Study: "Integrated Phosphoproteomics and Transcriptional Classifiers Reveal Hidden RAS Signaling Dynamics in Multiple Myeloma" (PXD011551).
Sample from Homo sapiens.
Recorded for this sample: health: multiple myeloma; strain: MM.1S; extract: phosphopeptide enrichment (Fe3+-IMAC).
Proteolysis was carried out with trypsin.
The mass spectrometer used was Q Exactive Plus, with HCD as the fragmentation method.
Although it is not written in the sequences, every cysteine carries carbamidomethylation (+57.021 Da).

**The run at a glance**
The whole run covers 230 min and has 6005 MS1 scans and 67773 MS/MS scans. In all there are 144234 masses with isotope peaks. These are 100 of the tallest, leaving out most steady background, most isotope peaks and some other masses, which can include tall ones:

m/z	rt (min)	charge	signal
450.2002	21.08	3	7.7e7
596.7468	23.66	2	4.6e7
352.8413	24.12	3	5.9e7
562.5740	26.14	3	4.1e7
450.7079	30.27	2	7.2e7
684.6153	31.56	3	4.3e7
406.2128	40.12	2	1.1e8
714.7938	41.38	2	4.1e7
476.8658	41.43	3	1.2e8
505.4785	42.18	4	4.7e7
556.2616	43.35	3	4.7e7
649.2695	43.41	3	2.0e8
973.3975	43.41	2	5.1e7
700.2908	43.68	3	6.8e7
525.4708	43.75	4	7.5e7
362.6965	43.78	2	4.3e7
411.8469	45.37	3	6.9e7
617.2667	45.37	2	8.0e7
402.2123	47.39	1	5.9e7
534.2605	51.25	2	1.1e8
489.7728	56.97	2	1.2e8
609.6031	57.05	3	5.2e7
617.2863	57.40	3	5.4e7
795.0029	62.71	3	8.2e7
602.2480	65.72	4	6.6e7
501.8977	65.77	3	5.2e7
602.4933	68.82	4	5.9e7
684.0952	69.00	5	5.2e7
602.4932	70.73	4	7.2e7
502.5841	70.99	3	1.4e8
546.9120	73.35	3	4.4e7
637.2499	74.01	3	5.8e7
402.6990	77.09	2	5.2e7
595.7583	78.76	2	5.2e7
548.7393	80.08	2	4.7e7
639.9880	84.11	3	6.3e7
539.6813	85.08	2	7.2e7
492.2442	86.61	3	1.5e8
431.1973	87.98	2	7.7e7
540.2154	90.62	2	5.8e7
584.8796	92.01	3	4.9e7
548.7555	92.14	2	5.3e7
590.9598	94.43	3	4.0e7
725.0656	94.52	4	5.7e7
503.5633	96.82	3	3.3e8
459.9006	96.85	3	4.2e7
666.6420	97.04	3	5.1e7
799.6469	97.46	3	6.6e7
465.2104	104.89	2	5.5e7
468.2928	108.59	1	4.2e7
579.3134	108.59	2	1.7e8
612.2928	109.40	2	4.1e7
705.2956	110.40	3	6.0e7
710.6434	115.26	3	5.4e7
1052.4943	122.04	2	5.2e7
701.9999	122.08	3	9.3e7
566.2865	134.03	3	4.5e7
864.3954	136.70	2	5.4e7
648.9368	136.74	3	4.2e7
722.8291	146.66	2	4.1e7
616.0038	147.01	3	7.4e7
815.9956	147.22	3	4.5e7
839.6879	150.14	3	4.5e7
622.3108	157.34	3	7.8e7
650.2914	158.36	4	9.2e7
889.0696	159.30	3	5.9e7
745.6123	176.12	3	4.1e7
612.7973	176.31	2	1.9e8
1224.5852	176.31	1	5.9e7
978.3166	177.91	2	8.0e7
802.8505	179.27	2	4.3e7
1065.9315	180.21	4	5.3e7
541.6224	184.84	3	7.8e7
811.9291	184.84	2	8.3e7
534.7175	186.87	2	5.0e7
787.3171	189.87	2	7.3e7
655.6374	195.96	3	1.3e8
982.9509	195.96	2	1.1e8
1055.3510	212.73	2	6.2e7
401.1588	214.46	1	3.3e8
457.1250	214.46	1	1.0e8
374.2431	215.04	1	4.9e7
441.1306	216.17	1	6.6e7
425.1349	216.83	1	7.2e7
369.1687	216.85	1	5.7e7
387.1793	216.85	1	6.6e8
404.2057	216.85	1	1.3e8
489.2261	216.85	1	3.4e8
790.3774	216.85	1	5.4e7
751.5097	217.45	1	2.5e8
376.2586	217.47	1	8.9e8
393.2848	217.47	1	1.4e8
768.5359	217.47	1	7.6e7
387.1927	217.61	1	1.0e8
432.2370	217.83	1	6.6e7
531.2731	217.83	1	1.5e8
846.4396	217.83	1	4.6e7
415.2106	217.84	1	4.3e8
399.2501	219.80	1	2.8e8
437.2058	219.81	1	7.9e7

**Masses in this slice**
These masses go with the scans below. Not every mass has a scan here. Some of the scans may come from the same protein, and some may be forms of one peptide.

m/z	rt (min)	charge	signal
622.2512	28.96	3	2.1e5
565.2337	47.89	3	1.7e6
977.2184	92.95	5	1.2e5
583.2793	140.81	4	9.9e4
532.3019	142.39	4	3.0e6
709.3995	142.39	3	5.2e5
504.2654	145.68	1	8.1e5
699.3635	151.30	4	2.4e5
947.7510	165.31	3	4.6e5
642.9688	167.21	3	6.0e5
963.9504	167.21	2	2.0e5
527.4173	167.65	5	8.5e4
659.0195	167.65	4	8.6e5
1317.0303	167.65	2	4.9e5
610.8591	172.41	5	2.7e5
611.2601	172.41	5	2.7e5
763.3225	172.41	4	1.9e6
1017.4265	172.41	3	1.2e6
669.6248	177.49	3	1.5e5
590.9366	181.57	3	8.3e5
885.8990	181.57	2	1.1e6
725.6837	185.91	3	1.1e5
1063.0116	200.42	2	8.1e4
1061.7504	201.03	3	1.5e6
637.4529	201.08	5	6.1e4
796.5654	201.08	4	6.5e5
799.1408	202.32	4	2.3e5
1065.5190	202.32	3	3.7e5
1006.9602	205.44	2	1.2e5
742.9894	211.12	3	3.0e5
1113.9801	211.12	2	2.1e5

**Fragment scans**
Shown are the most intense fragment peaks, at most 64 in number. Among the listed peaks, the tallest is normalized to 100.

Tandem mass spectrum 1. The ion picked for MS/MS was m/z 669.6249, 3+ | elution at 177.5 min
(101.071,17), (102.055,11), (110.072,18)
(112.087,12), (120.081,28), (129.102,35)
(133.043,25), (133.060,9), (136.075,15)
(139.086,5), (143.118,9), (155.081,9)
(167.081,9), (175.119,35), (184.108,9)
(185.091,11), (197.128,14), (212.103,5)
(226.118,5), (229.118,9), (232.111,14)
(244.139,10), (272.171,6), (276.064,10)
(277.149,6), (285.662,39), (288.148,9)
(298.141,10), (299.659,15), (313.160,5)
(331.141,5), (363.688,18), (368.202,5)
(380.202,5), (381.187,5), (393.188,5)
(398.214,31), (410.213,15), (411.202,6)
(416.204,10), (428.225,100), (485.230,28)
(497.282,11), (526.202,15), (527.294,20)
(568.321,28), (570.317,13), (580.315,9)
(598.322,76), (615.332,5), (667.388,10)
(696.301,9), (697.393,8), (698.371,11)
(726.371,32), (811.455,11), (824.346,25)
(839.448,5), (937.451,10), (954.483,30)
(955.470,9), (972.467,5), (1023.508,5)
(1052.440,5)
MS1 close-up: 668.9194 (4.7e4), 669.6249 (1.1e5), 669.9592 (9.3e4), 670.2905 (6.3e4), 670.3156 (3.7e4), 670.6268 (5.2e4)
Sequences that fit: {"RMQS[Phospho]LQLDCVAVPSS[Phospho]R": "probable, 85%", "RMQS[Phospho]LQLDCVAVPS[Phospho]SR": "unlikely, 10%"}
Annotated peaks (best match):
101.07: immonium Q
112.09: immonium R-NH3
133.04: immonium C(cam)
167.08: PS-H2O internal
175.12: y1
185.09: PS internal
197.13: VP internal
229.12: LD internal
244.14: y2-H3PO4
276.06: DC internal
288.15: b2
299.66: b5-H3PO4(2+)
331.14: CVA internal
363.69: b6-H3PO4(2+)
416.20: b3
428.23: y4-H3PO4
485.23: b4-H3PO4
526.20: y4
527.29: y5-H3PO4
598.32: b5-H3PO4
696.30: b5
697.39: y7-H3PO4
726.37: b6-H3PO4
824.35: b6
839.45: b7-H3PO4
937.45: b7
954.48: b8-H3PO4
972.47: y9-H3PO4
1052.44: b8

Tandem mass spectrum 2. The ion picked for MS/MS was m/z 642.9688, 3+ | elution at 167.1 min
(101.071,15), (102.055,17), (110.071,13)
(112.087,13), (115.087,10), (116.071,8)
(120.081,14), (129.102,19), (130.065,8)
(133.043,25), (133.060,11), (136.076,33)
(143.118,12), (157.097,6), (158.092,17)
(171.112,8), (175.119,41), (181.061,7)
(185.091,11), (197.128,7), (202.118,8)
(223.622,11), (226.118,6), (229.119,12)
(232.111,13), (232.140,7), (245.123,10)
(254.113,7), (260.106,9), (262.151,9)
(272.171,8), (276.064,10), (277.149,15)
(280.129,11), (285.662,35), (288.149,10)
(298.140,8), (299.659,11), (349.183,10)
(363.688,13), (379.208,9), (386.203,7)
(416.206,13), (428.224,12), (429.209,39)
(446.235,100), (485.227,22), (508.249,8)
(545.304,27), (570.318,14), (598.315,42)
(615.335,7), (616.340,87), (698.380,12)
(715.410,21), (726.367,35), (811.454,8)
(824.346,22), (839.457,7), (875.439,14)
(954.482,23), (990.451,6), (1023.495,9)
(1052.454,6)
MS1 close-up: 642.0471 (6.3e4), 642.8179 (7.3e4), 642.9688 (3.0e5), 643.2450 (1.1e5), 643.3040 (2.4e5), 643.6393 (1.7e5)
Compared with scan 1, this peptide measures about 79.97 Da lighter. The peaks in common include scan 1's b2, b3, b6, b8 and y1. Moved by the same mass: that scan's y4 to 446.24.
Sequences that fit: {"RMQS[Phospho]LQLDCVAVPSSR": "confident, 99%"}
Annotated peaks:
101.07: immonium Q
112.09: immonium R-NH3
133.04: immonium C(cam)
143.12: VA-CO internal
157.10: PS-CO internal
158.09: y1-NH3
171.11: VA internal
175.12: y1
185.09: PS internal
197.13: VP internal
223.62: y4(2+)
229.12: LD internal
232.11: MQ-CO internal
245.12: y2-NH3
260.11: MQ internal
262.15: y2
276.06: DC internal
288.15: b2
299.66: b5-H3PO4(2+)
349.18: y3
363.69: b6-H3PO4(2+)
416.21: b3
428.22: y4-H2O
429.21: y4-NH3
446.24: y4
485.23: b4-H3PO4
545.30: y5
598.32: b5-H3PO4
616.34: y6
698.38: y7-NH3
715.41: y7
726.37: b6-H3PO4
824.35: b6
839.46: b7-H3PO4
875.44: y8
954.48: b8-H3PO4
1052.45: b8

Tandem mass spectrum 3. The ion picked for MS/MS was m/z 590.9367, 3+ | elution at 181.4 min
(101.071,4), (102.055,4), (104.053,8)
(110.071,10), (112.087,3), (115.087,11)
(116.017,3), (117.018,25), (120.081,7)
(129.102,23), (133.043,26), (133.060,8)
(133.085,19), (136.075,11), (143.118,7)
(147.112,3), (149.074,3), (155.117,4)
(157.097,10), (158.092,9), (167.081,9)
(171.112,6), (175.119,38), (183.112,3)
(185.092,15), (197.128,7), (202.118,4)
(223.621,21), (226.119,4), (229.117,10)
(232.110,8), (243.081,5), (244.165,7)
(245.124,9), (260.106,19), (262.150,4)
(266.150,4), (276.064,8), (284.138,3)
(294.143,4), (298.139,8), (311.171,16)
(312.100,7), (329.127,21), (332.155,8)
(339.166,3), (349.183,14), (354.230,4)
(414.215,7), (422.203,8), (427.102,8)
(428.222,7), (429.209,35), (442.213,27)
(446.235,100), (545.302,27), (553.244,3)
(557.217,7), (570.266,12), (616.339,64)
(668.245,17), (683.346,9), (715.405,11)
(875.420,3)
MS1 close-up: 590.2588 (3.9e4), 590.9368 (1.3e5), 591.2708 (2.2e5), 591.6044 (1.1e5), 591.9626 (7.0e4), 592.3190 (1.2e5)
Against scan 2, this peptide measures about 156.10 Da lighter. Recurring here: scan 2's y1, y2, y3, y4, y4(2+), y5, y6 and y7. Shifted by that mass: scan 2's b3 to 260.11 (b2 here), b6 to 668.25 (b5 here).
Sequences that fit: {"MQS[Phospho]LQLDCVAVPSSR": "confident, 99%"}
Annotated peaks:
101.07: immonium Q
104.05: immonium M
112.09: immonium R-NH3
133.04: immonium C(cam)
143.12: VA-CO internal
157.10: PS-CO internal
158.09: y1-NH3
167.08: PS-H2O internal
171.11: VA internal
175.12: y1
185.09: PS internal
197.13: VP internal
223.62: y4(2+)
229.12: LD internal
232.11: a2
243.08: b2-NH3
245.12: y2-NH3
260.11: b2
262.15: y2
276.06: DC internal
329.13: b3-H3PO4
332.16: y3-NH3
349.18: y3
427.10: b3
428.22: y4-H2O
429.21: y4-NH3
442.21: b4-H3PO4
446.24: y4
545.30: y5
570.27: b5-H3PO4
616.34: y6
668.25: b5
683.35: b6-H3PO4
715.41: y7

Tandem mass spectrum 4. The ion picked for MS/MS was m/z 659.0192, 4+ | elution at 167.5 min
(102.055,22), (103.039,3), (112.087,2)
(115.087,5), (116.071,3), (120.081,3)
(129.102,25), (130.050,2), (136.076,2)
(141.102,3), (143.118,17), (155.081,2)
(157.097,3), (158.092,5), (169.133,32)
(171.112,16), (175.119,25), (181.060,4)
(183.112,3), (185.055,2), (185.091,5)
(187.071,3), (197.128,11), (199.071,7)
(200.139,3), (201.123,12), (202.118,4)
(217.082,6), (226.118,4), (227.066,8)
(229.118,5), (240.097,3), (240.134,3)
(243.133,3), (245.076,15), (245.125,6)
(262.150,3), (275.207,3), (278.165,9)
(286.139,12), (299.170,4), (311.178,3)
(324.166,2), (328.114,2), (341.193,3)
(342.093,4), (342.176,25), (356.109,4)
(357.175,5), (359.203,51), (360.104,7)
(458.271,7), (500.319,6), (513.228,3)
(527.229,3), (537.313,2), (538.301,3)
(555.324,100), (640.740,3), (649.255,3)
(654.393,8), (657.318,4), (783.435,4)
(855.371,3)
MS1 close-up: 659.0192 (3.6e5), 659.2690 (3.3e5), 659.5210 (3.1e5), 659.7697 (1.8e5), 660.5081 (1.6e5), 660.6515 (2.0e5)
Sequences that fit: {"VADAKGDS[Phospho]ES[Phospho]EEDEDLEVPVPSR": "confident, 99%"}
Annotated peaks:
102.06: immonium E
112.09: immonium R-NH3
143.12: a2
157.10: PS-CO internal
158.09: y1-NH3
169.13: VP-CO internal
171.11: b2
175.12: y1
185.09: PS internal
187.07: AD internal
197.13: VP internal
200.14: AK internal
201.12: DL-CO internal
217.08: ED-CO internal
227.07: ED-H2O internal
229.12: DL internal
243.13: LE internal
245.08: ED internal
245.13: y2-NH3
262.15: y2
278.17: y5(2+)
286.14: b3
341.19: y3-H2O
342.09: DED-H2O internal
342.18: y3-NH3
357.18: b4
359.20: y3
360.10: DED internal
458.27: y4
537.31: y5-H2O
538.30: y5-NH3
555.32: y5
640.74: b12-H3PO4(2+)
654.39: y6
657.32: b7
783.44: y7

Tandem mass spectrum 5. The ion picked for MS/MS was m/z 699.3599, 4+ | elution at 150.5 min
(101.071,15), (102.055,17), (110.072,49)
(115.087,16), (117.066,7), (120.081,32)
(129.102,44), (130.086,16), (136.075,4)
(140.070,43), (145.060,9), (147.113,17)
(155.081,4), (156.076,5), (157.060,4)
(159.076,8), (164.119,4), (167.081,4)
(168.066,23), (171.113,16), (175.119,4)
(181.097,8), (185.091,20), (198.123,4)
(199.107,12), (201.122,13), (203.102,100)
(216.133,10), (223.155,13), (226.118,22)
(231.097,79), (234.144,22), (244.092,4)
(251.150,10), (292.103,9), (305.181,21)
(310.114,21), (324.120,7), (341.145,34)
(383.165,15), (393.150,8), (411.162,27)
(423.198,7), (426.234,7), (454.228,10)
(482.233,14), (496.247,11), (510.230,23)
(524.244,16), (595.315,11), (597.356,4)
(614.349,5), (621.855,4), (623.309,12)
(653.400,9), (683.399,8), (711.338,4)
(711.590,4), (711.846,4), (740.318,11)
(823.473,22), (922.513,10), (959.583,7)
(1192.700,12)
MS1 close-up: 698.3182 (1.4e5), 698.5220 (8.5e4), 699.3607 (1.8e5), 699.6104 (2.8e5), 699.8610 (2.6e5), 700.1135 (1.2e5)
Sequences that fit: {"TEVTGDHIPTPQDLPQRKPS[Phospho]LVASK": "probable, 90%"}
Annotated peaks:
101.07: immonium Q
102.06: immonium E
110.07: immonium H
129.10: y1-H2O
130.09: y1-NH3
147.11: y1
203.10: a2
216.13: y2-H2O
231.10: b2
234.14: y2
305.18: y3
310.11: GDH internal
341.15: PQD internal
393.15: KPS[Phospho] internal
411.16: TGDH internal
423.20: GDHI internal
454.23: PQDL internal
653.40: y12-H3PO4(2+)
740.32: b7
823.47: y15-H3PO4(2+)
922.51: y17-H3PO4(2+)

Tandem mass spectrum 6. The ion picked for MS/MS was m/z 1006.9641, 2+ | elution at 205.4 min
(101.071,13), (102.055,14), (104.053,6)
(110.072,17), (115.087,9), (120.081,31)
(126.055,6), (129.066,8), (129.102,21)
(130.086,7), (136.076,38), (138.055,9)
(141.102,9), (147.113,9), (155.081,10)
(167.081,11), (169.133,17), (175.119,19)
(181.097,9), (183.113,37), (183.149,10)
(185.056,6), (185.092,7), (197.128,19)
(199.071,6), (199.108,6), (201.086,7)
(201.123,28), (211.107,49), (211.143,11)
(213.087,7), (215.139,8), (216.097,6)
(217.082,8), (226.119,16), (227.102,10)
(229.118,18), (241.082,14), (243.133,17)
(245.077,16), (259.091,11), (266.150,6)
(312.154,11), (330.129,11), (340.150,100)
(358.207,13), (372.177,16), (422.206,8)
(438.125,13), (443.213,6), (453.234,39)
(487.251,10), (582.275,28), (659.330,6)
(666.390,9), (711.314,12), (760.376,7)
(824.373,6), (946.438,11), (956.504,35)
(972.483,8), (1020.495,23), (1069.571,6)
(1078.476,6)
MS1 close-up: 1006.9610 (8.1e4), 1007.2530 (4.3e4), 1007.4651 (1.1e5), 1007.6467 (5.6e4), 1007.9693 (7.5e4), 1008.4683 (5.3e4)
Sequences that fit: {"[Acetyl]-S[Phospho]VELEEALPVTTAEGM[Oxidation]AK": "confident, 99%"}
Annotated peaks:
102.06: immonium E
104.05: immonium M
129.10: y1-H2O
130.09: y1-NH3
147.11: y1
201.12: y2-NH3
211.11: b2-H3PO4
330.13: EEA internal
340.15: b3-H3PO4
358.21: y4-CH4SO
372.18: ELE internal
422.21: y4
438.13: b3
443.21: LEEA internal
453.23: b4-H3PO4
487.25: y5-CH4SO
582.28: b5-H3PO4
659.33: y7-CH4SO
711.31: b6-H3PO4
760.38: y8-CH4SO
824.37: y8
956.50: y10-CH4SO
1020.50: y10

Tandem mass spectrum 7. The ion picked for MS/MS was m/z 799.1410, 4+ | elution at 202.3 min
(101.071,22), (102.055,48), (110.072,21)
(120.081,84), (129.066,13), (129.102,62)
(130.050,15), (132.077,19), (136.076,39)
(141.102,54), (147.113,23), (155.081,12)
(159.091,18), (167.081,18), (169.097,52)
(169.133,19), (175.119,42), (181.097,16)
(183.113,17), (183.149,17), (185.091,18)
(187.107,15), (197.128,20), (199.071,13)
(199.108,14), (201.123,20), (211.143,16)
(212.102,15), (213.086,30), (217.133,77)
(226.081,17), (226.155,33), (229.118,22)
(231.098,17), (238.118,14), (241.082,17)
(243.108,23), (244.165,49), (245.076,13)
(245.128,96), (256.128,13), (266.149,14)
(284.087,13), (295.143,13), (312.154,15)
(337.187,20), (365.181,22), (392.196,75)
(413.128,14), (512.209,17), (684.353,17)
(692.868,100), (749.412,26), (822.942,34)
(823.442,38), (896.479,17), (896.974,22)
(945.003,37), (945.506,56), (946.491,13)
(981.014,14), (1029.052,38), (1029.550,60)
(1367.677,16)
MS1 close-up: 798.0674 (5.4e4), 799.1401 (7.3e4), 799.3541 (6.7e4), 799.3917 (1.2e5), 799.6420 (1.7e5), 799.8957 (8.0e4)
Sequences that fit: {"NQGET[Phospho]PTTEVPAPFFLPASLSANNTPTRR": "likely, 80%", "NQGETPTT[Phospho]EVPAPFFLPASLSANNTPTRR": "unlikely, 5%"}
Annotated peaks (best match):
101.07: immonium Q
102.06: immonium E
120.08: immonium F
175.12: y1
226.08: b2-NH3
238.12: PAS-H2O internal
243.11: b2
256.13: PAS internal
266.15: PAP internal
392.20: PFF internal
512.21: b5-H3PO4
684.35: y13-NH3(2+)
692.87: y13(2+)
749.41: y14(2+)
822.94: y15(2+)
823.44: y15(2+)+i
896.48: y16(2+)
896.97: y16(2+)+i
945.00: y17(2+)
945.51: y17(2+)+i
1029.05: y19(2+)
1029.55: y19(2+)+i

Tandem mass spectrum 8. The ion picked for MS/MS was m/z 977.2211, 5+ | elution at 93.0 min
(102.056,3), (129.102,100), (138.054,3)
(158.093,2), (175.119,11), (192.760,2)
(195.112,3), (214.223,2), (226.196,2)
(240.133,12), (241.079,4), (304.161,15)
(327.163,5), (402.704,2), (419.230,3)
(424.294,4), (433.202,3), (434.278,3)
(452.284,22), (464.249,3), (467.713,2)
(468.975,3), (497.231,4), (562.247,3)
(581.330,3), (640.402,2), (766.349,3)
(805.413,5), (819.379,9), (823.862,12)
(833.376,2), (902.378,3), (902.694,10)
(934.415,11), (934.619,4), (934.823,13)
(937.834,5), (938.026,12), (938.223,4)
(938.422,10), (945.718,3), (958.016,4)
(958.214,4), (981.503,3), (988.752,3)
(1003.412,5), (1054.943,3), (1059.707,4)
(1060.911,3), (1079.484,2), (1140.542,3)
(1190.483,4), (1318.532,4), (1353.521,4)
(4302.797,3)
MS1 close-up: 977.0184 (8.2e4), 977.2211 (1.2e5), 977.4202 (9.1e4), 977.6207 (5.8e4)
Sequences that fit: not identified

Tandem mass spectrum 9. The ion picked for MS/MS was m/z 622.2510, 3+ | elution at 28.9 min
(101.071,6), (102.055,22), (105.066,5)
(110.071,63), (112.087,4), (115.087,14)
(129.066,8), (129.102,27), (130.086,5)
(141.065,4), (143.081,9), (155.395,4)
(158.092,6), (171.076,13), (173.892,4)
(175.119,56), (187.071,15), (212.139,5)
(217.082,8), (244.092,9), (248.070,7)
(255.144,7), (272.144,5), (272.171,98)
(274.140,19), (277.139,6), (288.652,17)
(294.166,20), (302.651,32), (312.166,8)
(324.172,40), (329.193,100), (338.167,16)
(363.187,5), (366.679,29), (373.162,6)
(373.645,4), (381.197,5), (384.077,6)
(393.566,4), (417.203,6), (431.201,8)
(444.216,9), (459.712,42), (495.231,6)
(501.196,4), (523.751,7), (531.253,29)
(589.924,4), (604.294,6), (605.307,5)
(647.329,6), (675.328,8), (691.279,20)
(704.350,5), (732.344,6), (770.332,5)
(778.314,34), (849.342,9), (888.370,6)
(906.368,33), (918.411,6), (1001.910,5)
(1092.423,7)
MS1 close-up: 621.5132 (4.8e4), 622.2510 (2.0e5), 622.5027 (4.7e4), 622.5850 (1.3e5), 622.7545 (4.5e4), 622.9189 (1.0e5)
Sequences that fit: {"HRSPS[Phospho]GAGEGASCSDGPR": "possible, 60%", "HRS[Phospho]PSGAGEGASCSDGPR": "possible, 40%"}
Annotated peaks (best match):
101.07: GA-CO internal
102.06: immonium E
110.07: immonium H
112.09: immonium R-NH3
129.07: GA internal
158.09: y1-NH3
175.12: y1
187.07: GE internal
244.09: GEG internal
248.07: SC internal
255.14: y2-NH3
272.17: y2
274.14: b5-H3PO4(2+)
277.14: b2-NH3
294.17: b2
302.65: b6-H3PO4(2+)
312.17: y3-NH3
329.19: y3
338.17: b7-H3PO4(2+)
363.19: b3-H2O
366.68: b8-H3PO4(2+)
381.20: b3
431.20: b9-H3PO4(2+)
444.22: y4
459.71: b10-H3PO4(2+)
495.23: b11-H3PO4(2+)
531.25: y5
604.29: b6-H3PO4
675.33: b7-H3PO4
691.28: y6
732.34: b8-H3PO4
778.31: y7
849.34: y8
888.37: y9-H2O
906.37: y9
918.41: b10-H3PO4
1092.42: y11

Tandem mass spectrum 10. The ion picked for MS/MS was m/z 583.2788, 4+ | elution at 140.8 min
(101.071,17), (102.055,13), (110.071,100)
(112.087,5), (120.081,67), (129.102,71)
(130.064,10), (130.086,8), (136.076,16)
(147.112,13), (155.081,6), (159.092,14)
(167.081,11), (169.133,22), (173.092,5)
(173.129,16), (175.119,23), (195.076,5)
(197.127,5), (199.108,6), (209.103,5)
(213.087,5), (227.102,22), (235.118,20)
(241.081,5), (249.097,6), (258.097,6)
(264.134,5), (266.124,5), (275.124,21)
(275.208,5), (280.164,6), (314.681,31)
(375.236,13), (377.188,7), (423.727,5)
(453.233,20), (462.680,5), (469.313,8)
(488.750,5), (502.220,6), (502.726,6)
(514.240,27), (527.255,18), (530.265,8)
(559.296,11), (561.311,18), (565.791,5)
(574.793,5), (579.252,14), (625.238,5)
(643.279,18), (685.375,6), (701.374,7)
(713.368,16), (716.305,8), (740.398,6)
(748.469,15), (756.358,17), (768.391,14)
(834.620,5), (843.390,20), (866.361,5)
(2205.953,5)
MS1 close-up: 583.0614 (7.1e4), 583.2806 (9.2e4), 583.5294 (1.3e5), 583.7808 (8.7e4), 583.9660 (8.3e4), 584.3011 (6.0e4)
Sequences that fit: {"RVS[Phospho]SDLQHATAQLSLEHRDS": "possible, 55%", "RVSS[Phospho]DLQHATAQLSLEHRDS": "unlikely, 35%"}
Annotated peaks (best match):
101.07: immonium Q
102.06: immonium E
110.07: immonium H
112.09: immonium R-NH3
120.08: b2-NH3(2+)
264.13: b5-H3PO4(2+)
453.23: b8-H3PO4(2+)
488.75: b9-H3PO4(2+)
502.22: b8(2+)
502.73: b8(2+)+i
514.24: y4
527.26: b5-H3PO4
574.79: b11-H3PO4(2+)
579.25: b10-H2O(2+)
625.24: b5
643.28: y5
756.36: y6
768.39: b7-H3PO4
843.39: y7
866.36: b7

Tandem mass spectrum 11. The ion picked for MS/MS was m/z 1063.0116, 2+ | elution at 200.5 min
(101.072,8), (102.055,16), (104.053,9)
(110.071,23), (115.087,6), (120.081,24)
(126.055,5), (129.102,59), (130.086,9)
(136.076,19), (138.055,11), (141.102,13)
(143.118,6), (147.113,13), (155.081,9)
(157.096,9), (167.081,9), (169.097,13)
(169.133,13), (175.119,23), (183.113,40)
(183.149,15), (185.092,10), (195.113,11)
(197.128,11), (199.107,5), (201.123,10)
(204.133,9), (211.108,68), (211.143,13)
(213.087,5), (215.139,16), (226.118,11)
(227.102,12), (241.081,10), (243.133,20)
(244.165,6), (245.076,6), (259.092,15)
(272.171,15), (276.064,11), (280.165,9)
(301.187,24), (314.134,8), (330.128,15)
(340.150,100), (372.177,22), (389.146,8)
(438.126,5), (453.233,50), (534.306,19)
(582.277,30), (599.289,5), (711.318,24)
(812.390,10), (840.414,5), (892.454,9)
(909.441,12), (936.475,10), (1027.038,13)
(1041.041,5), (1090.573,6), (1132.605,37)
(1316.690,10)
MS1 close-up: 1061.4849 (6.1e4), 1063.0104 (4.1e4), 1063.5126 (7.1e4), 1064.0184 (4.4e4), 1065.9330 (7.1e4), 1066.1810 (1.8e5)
Compared with scan 6, this peptide measures about 112.09 Da heavier. The peaks in common include that scan's b3 and y1. Shifted by that mass: that scan's y4 to 534.31 (y5 here), y8 to 936.48 (y9 here), y10 to 1132.61 (y11 here).
Sequences that fit: {"[Acetyl]-S[Phospho]VELEEALPVTTAEGMAKK": "confident, 99%"}
Annotated peaks:
102.06: immonium E
104.05: immonium M
129.10: y1-H2O
130.09: y1-NH3
147.11: y1
211.11: b2-H3PO4
330.13: EEA internal
340.15: b3-H3PO4
372.18: ELE internal
389.15: AEGM internal
438.13: b3
453.23: b4-H3PO4
534.31: y5
582.28: b5-H3PO4
711.32: b6-H3PO4
936.48: y9
1132.61: y11

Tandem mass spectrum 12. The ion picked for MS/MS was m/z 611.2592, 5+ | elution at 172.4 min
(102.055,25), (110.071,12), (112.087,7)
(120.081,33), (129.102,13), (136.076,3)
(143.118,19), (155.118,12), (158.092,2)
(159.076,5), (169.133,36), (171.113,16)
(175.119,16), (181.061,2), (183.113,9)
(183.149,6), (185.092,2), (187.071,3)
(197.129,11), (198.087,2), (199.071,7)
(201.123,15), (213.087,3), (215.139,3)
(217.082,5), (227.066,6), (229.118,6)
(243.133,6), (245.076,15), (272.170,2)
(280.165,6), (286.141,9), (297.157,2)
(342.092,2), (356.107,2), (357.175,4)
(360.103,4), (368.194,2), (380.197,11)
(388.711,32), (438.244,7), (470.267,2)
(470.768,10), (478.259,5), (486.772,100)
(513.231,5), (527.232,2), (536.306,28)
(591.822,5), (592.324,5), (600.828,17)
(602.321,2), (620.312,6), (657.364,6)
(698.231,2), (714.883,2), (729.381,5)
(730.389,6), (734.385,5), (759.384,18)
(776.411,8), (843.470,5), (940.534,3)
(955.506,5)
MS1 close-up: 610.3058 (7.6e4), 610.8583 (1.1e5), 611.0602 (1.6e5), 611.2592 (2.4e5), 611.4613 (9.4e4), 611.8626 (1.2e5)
Sequences that fit: {"VADAKGDS[Phospho]ES[Phospho]EEDEDLEVPVPSRFNR via the M+2 peak": "probable, 90%"}
Annotated peaks:
102.06: immonium E
112.09: immonium R-NH3
120.08: immonium F
143.12: a2
158.09: y1-NH3
159.08: AD-CO internal
169.13: VP-CO internal
171.11: b2
175.12: y1
185.09: PS internal
187.07: AD internal
197.13: VP internal
201.12: DL-CO internal
215.14: LE-CO internal
217.08: ED-CO internal
227.07: ED-H2O internal
229.12: DL internal
243.13: LE internal
245.08: ED internal
286.14: b3
342.09: DED-H2O internal
357.18: b4
360.10: DED internal
380.20: y6-NH3(2+)
388.71: y6(2+)
438.24: y7(2+)
478.26: y8-NH3(2+)
486.77: y8(2+)
536.31: y9(2+)
591.82: y10-H2O(2+)
592.32: y10-H2O(2+)+i
600.83: y10(2+)
657.36: y11(2+)
714.88: y12(2+)
759.38: y6-NH3
776.41: y6
955.51: y8-NH3

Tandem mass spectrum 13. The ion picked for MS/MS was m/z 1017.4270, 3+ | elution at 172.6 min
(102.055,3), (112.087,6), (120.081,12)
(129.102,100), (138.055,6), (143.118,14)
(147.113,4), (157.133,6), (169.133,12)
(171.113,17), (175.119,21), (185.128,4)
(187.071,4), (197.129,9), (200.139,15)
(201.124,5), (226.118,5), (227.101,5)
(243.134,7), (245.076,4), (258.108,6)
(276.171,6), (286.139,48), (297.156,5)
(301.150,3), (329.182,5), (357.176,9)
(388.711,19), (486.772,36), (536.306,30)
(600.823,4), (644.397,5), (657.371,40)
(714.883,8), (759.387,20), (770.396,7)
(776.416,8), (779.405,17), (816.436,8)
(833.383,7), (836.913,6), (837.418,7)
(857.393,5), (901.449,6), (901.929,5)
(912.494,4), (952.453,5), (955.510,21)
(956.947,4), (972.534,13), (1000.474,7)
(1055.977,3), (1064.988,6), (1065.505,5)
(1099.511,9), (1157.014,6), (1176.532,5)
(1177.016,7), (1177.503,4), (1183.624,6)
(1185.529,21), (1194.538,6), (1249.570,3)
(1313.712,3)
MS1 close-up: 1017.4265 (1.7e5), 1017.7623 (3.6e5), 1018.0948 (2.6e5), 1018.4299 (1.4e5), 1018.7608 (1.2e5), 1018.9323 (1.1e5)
Against scan 4, this peptide measures about 417.21 Da heavier. Recurring here: scan 4's b2, b3, b4 and y1. Moved by the same mass, divided by the ion's charge: scan 4's y3 to 776.42 (y6 here), y5 to 972.53 (y8 here), y5(2+) to 486.77 (y8(2+) here).
Sequences that fit: {"VADAKGDS[Phospho]ES[Phospho]EEDEDLEVPVPSRFNR": "confident, 99%"}
Annotated peaks:
102.06: immonium E
112.09: immonium R-NH3
120.08: immonium F
143.12: a2
169.13: VP-CO internal
171.11: b2
175.12: y1
187.07: AD internal
197.13: VP internal
200.14: AK internal
243.13: LE internal
245.08: ED internal
258.11: ADA internal
286.14: b3
301.15: KGD internal
329.18: a4
357.18: b4
388.71: y6(2+)
486.77: y8(2+)
536.31: y9(2+)
600.82: y10(2+)
657.37: y11(2+)
714.88: y12(2+)
759.39: y6-NH3
770.40: y13-H2O(2+)
776.42: y6
779.41: y13(2+)
836.91: y14(2+)
837.42: y14(2+)+i
955.51: y8-NH3
956.95: y16-H2O(2+)
972.53: y8
1000.47: y17-H3PO4(2+)
1064.99: y18-H3PO4(2+)
1183.62: y10-NH3

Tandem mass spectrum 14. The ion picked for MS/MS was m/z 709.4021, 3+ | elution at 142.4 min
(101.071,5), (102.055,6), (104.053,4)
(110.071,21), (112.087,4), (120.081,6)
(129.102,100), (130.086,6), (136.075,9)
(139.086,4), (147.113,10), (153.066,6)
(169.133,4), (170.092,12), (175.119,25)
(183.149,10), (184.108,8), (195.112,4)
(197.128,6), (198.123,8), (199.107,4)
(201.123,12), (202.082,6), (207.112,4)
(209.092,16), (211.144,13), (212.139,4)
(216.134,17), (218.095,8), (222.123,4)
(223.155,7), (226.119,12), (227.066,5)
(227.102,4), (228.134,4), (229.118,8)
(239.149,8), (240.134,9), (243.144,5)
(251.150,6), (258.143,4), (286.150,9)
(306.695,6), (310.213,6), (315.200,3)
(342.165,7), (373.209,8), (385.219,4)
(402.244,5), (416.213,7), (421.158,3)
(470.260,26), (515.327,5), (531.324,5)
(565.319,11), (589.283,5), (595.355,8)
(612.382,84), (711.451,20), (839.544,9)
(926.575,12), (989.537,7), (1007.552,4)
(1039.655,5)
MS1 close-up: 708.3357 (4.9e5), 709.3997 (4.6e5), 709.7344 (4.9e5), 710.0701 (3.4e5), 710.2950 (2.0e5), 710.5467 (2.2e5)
Sequences that fit: {"NKPRS[Phospho]PVVELSKVPLVQR": "confident, 99%"}
Annotated peaks:
101.07: immonium Q
102.06: immonium E
112.09: immonium R-NH3
175.12: y1
226.12: b2-NH3
243.14: b2
286.15: y2-NH3
306.70: y5(2+)
310.21: VPL internal
315.20: SKV internal
385.22: y3-NH3
402.24: y3
421.16: PRS[Phospho] internal
515.33: y4
565.32: b5-H3PO4
595.36: y5-NH3
612.38: y5
711.45: y6
839.54: y7
926.58: y8
1039.66: y9

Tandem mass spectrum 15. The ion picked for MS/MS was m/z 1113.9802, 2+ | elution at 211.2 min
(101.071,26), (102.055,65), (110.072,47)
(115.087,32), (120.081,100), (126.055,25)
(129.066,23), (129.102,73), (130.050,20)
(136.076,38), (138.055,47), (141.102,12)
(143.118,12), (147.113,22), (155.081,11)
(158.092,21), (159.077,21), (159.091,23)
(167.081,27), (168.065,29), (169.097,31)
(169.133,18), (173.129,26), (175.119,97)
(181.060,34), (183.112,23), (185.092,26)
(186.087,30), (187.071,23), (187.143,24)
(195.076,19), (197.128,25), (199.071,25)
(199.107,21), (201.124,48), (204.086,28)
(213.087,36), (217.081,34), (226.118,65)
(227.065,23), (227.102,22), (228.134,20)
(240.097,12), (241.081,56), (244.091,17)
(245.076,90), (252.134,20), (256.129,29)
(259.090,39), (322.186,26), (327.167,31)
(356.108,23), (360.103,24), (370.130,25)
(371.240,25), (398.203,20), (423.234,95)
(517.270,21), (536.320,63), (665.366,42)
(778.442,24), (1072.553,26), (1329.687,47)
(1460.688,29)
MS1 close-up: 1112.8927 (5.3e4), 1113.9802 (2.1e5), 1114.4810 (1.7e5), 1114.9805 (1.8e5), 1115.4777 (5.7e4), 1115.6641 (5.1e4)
Sequences that fit: {"LSGQNAMGS[Phospho]QDS[Phospho]LLEITFR": "likely, 80%", "LS[Phospho]GQNAMGSQDS[Phospho]LLEITFR": "unlikely, 5%"}
Annotated peaks (best match):
101.07: immonium Q
102.06: immonium E
120.08: immonium F
158.09: y1-NH3
173.13: a2
175.12: y1
183.11: b2-H2O
201.12: b2
322.19: y2
423.23: y3
536.32: y4
665.37: y5
778.44: y6

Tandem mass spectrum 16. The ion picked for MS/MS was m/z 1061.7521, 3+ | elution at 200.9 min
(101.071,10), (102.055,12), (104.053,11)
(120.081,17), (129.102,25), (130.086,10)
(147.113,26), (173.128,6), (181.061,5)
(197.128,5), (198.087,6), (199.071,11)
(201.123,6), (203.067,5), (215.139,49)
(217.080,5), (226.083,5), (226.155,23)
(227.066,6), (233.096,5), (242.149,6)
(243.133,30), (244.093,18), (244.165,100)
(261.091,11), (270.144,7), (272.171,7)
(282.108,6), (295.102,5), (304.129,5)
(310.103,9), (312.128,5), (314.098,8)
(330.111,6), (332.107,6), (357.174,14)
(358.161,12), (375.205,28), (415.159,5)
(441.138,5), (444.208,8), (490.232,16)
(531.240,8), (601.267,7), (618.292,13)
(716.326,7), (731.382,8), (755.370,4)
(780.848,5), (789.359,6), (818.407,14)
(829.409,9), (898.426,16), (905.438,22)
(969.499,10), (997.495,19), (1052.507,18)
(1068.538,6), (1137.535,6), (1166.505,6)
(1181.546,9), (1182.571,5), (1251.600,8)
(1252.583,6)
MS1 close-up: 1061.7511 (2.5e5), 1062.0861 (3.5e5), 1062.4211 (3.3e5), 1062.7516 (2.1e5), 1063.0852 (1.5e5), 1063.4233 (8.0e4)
Sequences that fit: {"LEDSEVRS[Phospho]VAS[Phospho]NQS[Phospho]EMEFSSLQDMPK": "probable, 85%", "LEDS[Phospho]EVRSVAS[Phospho]NQS[Phospho]EMEFSSLQDMPK": "unlikely, 10%"}
Annotated peaks (best match):
101.07: immonium Q
102.06: immonium E
104.05: immonium M
120.08: immonium F
129.10: y1-H2O
130.09: y1-NH3
147.11: y1
173.13: SL-CO internal
199.07: SE-H2O internal
201.12: SL internal
203.07: DS internal
215.14: a2
217.08: SE internal
226.16: y2-H2O
233.10: EM-CO internal
242.15: LQ internal
243.13: b2
244.09: QD internal
244.17: y2
261.09: EM internal
314.10: EDS-H2O internal
332.11: EDS internal
357.17: LQD internal
358.16: b3
375.21: y3
444.21: SLQD internal
490.23: y4
601.27: y5-NH3
618.29: y5
818.41: y7
829.41: b7
898.43: b8-H3PO4
905.44: y8
997.50: b9-H3PO4
1052.51: y9
1068.54: b10-H3PO4
1166.51: b10
1181.55: y10

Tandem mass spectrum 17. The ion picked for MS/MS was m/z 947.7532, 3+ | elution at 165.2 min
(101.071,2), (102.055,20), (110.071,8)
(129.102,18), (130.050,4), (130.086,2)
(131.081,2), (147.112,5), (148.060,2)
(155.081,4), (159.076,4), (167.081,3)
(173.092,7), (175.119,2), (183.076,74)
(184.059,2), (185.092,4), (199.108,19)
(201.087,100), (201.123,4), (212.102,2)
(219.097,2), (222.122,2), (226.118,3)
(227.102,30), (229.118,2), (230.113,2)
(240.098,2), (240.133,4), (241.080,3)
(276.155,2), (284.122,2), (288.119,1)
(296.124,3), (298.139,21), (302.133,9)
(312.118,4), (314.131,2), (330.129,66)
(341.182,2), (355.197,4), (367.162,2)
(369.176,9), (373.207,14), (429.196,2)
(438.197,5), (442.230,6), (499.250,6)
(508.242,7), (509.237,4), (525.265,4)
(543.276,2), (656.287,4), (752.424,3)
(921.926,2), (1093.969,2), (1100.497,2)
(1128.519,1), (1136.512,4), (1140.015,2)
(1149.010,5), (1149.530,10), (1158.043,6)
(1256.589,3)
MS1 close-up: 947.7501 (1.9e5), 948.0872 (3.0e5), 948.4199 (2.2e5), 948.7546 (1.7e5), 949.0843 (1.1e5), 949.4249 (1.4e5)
Sequences that fit: {"[Acetyl]-SAEVPEAASAEEQKEMEDKVTS[Phospho]PEK": "probable, 85%"}
Annotated peaks:
101.07: immonium Q
102.06: a1
129.10: y1-H2O
130.05: b1
130.09: y1-NH3
131.08: AS-CO internal
147.11: y1
159.08: AS internal
173.09: a2
183.08: b2-H2O
199.11: PE-CO internal
201.09: b2
201.12: VT internal
212.10: AAS-H2O internal
227.10: PE internal
229.12: EV internal
230.11: AAS internal
276.16: y2
288.12: SAE internal
298.14: PEA internal
302.13: a3
312.12: b3-H2O
330.13: b3
355.20: y3-H2O
369.18: PEAA internal
373.21: y3
429.20: b4
442.23: y4-H3PO4
508.24: b5-H2O
543.28: y5-H3PO4
1093.97: y19(2+)
1158.04: y21-H3PO4(2+)

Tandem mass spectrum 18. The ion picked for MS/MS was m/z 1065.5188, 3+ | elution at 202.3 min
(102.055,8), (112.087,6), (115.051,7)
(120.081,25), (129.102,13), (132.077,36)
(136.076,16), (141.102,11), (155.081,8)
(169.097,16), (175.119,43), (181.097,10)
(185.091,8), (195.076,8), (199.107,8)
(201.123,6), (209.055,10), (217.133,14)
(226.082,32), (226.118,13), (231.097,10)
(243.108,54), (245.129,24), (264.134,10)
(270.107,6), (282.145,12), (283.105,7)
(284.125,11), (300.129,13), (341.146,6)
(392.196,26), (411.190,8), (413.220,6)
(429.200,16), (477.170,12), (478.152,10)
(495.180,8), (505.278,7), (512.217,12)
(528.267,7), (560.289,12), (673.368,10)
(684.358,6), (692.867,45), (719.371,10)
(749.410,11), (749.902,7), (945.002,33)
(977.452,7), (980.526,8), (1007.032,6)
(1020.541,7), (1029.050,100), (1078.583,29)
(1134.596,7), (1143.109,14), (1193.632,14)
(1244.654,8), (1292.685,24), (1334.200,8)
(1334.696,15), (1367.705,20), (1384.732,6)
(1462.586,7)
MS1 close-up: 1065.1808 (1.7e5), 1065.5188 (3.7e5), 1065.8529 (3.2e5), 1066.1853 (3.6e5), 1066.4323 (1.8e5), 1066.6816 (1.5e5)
Sequences that fit: {"NQGET[Phospho]PTTEVPAPFFLPASLSANNTPTRR via the M+1 peak": "probable, 90%"}
Annotated peaks:
102.06: immonium E
112.09: immonium R-NH3
120.08: immonium F
141.10: PA-CO internal
169.10: PA internal
175.12: y1
181.10: PT-H2O internal
199.11: PT internal
201.12: SL internal
217.13: PF-CO internal
226.08: b2-NH3
231.10: TE internal
243.11: b2
245.13: PF internal
283.11: b3-NH3
300.13: b3
392.20: PFF internal
413.22: PAPF internal
429.20: PTTE internal
505.28: PFFL internal
512.22: b5-H3PO4
528.27: PTTEV internal
560.29: PAPFF internal
673.37: PAPFFL internal
684.36: y13-NH3(2+)
692.87: y13(2+)
749.41: y14(2+)
945.00: y17(2+)
980.53: y18(2+)
1020.54: y19-NH3(2+)
1029.05: y19(2+)
1078.58: y20(2+)
1134.60: y21-NH3(2+)
1143.11: y21(2+)
1193.63: y22(2+)
1292.69: y24(2+)
1334.20: y25-H3PO4(2+)
1334.70: y25-H3PO4(2+)+i
1367.71: y13-NH3
1384.73: y13

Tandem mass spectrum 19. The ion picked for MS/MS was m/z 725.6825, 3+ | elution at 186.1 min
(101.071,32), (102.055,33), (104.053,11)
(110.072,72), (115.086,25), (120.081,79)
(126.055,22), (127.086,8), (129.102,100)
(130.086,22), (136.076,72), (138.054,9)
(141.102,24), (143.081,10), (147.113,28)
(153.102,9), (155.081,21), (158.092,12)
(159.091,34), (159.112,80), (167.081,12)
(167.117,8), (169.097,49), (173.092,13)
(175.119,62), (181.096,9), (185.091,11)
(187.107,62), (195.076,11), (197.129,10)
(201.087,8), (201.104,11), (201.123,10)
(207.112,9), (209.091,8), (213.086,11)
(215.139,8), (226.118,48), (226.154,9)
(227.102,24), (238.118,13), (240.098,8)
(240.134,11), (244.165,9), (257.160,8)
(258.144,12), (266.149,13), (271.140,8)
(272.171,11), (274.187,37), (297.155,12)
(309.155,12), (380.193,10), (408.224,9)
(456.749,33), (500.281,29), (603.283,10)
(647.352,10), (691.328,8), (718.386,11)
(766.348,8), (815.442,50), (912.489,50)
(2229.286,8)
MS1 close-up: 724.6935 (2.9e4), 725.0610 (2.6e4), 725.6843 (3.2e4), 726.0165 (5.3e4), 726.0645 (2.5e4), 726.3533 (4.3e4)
Sequences that fit: {"SVATGPMT[Phospho]PQAAAPPAFPEVR": "likely, 80%", "SVAT[Phospho]GPMTPQAAAPPAFPEVR": "unlikely, 10%"}
Annotated peaks (best match):
101.07: immonium Q
102.06: immonium E
104.05: immonium M
115.09: AA-CO internal
120.08: immonium F
127.09: GP-CO internal
143.08: AA internal
155.08: GP internal
158.09: y1-NH3
159.11: a2
169.10: b2-H2O
173.09: AT internal
175.12: y1
187.11: b2
209.09: PE-H2O internal
226.12: PQ internal
227.10: PE internal
240.13: b3-H2O
257.16: y2-NH3
258.14: b3
266.15: APP internal
271.14: QAA internal
274.19: y2
297.16: PQA internal
408.22: y7(2+)
456.75: y8(2+)
500.28: y4
647.35: y5
718.39: y6
815.44: y7
912.49: y8

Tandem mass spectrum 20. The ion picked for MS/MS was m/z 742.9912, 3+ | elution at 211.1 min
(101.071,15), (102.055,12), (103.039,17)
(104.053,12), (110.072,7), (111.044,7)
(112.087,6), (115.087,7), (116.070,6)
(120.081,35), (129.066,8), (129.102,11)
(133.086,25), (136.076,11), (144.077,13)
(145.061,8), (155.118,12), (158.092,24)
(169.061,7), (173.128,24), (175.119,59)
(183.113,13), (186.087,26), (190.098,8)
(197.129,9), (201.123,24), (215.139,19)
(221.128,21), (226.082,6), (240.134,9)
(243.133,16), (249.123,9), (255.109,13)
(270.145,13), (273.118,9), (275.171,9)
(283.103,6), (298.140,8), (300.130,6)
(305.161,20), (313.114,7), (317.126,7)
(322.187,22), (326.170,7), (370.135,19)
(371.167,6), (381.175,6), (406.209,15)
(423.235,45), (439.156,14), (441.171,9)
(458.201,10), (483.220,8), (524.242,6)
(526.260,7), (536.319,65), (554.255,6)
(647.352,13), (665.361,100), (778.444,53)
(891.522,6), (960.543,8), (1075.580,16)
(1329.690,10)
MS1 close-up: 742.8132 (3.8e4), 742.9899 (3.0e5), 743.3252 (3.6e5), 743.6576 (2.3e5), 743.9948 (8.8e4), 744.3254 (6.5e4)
Sequences that fit: {"LSGQNAMGS[Phospho]QDS[Phospho]LLEITFR": "confident, 99%"}
Annotated peaks:
101.07: immonium Q
102.06: immonium E
104.05: immonium M
112.09: immonium R-NH3
120.08: immonium F
145.06: SG internal
158.09: y1-NH3
173.13: a2
175.12: y1
183.11: b2-H2O
186.09: GQ internal
197.13: IT-H2O internal
201.12: b2
215.14: IT internal
221.13: TF-CO internal
240.13: b3-H2O
243.13: LE internal
249.12: TF internal
255.11: SGQ-H2O internal
273.12: SGQ internal
300.13: GQN internal
305.16: y2-NH3
317.13: NAM internal
322.19: y2
371.17: GQNA internal
406.21: y3-NH3
423.24: y3
483.22: b5-NH3
536.32: y4
554.26: b6-NH3
647.35: y5-H2O
665.36: y5
778.44: y6
891.52: y7
960.54: y8-H3PO4
1075.58: y9-H3PO4

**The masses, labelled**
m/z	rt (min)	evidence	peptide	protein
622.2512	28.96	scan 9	HRSPS[Phospho]GAGEGASCSDGPR (site uncertain)	GPRIN1
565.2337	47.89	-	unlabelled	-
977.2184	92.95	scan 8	unlabelled	-
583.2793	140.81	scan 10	RVS[Phospho]SDLQHATAQLSLEHRDS (site uncertain)	ERF
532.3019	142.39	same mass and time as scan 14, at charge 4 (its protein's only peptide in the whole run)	NKPRS[Phospho]PVVELSKVPLVQR	GRK2 (rests on one peptide)
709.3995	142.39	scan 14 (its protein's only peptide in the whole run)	NKPRS[Phospho]PVVELSKVPLVQR	GRK2 (rests on one peptide)
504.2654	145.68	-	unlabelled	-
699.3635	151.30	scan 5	TEVTGDHIPTPQDLPQRKPS[Phospho]LVASK	ARPP19
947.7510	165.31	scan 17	[Acetyl]-SAEVPEAASAEEQKEMEDKVTS[Phospho]PEK	ARPP19
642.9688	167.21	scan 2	RMQS[Phospho]LQLDCVAVPSSR	RIPK1
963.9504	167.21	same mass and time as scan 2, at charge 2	RMQS[Phospho]LQLDCVAVPSSR	RIPK1
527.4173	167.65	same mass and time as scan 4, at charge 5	VADAKGDS[Phospho]ES[Phospho]EEDEDLEVPVPSR	PRKAR2A
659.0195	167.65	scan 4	VADAKGDS[Phospho]ES[Phospho]EEDEDLEVPVPSR	PRKAR2A
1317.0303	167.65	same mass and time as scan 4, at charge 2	VADAKGDS[Phospho]ES[Phospho]EEDEDLEVPVPSR	PRKAR2A
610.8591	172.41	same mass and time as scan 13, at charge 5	VADAKGDS[Phospho]ES[Phospho]EEDEDLEVPVPSRFNR	PRKAR2A
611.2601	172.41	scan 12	VADAKGDS[Phospho]ES[Phospho]EEDEDLEVPVPSRFNR via the M+2 peak	PRKAR2A
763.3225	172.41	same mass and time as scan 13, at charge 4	VADAKGDS[Phospho]ES[Phospho]EEDEDLEVPVPSRFNR	PRKAR2A
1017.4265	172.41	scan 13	VADAKGDS[Phospho]ES[Phospho]EEDEDLEVPVPSRFNR	PRKAR2A
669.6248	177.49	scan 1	RMQS[Phospho]LQLDCVAVPSS[Phospho]R (site uncertain)	RIPK1
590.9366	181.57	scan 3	MQS[Phospho]LQLDCVAVPSSR	RIPK1
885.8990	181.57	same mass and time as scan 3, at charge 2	MQS[Phospho]LQLDCVAVPSSR	RIPK1
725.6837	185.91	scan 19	SVATGPMT[Phospho]PQAAAPPAFPEVR (site uncertain)	GPRIN1
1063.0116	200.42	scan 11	[Acetyl]-S[Phospho]VELEEALPVTTAEGMAKK	H1-10
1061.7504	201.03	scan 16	LEDSEVRS[Phospho]VAS[Phospho]NQS[Phospho]EMEFSSLQDMPK (site uncertain)	CCAR2
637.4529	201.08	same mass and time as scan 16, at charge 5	LEDSEVRS[Phospho]VAS[Phospho]NQS[Phospho]EMEFSSLQDMPK (site uncertain)	CCAR2
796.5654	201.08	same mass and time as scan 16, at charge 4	LEDSEVRS[Phospho]VAS[Phospho]NQS[Phospho]EMEFSSLQDMPK (site uncertain)	CCAR2
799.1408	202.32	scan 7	NQGET[Phospho]PTTEVPAPFFLPASLSANNTPTRR (site uncertain)	CDC23
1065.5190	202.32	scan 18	NQGET[Phospho]PTTEVPAPFFLPASLSANNTPTRR via the M+1 peak	CDC23
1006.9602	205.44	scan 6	[Acetyl]-S[Phospho]VELEEALPVTTAEGM[Oxidation]AK	H1-10
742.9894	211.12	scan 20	LSGQNAMGS[Phospho]QDS[Phospho]LLEITFR	NOS1AP
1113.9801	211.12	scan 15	LSGQNAMGS[Phospho]QDS[Phospho]LLEITFR (site uncertain)	NOS1AP

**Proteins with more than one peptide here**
- Scans 1, 2 and 3: 2 peptides of Receptor-interacting serine/threonine-protein kinase 1 (RIPK1, Q13546). These scans cover residues 317-332 of its 671 residues.
- Scans 4, 12 and 13: 2 peptides of cAMP-dependent protein kinase type II-alpha regulatory subunit (PRKAR2A, P13861). These scans cover residues 71-96 of its 404 residues.
- Scans 5 and 17: 2 peptides of cAMP-regulated phosphoprotein 19 (ARPP19, P56211). These scans cover residues 2-26 and 85-109 of its 112 residues.
- Scans 6 and 11: 2 peptides of Histone H1.10 (H1-10, Q92522). These scans cover residues 2-20 of its 213 residues.
- Scans 9 and 19: 2 peptides of G protein-regulated inducer of neurite outgrowth 1 (GPRIN1, Q7Z2K8). These scans cover residues 71-88 and 870-890 of its 1008 residues.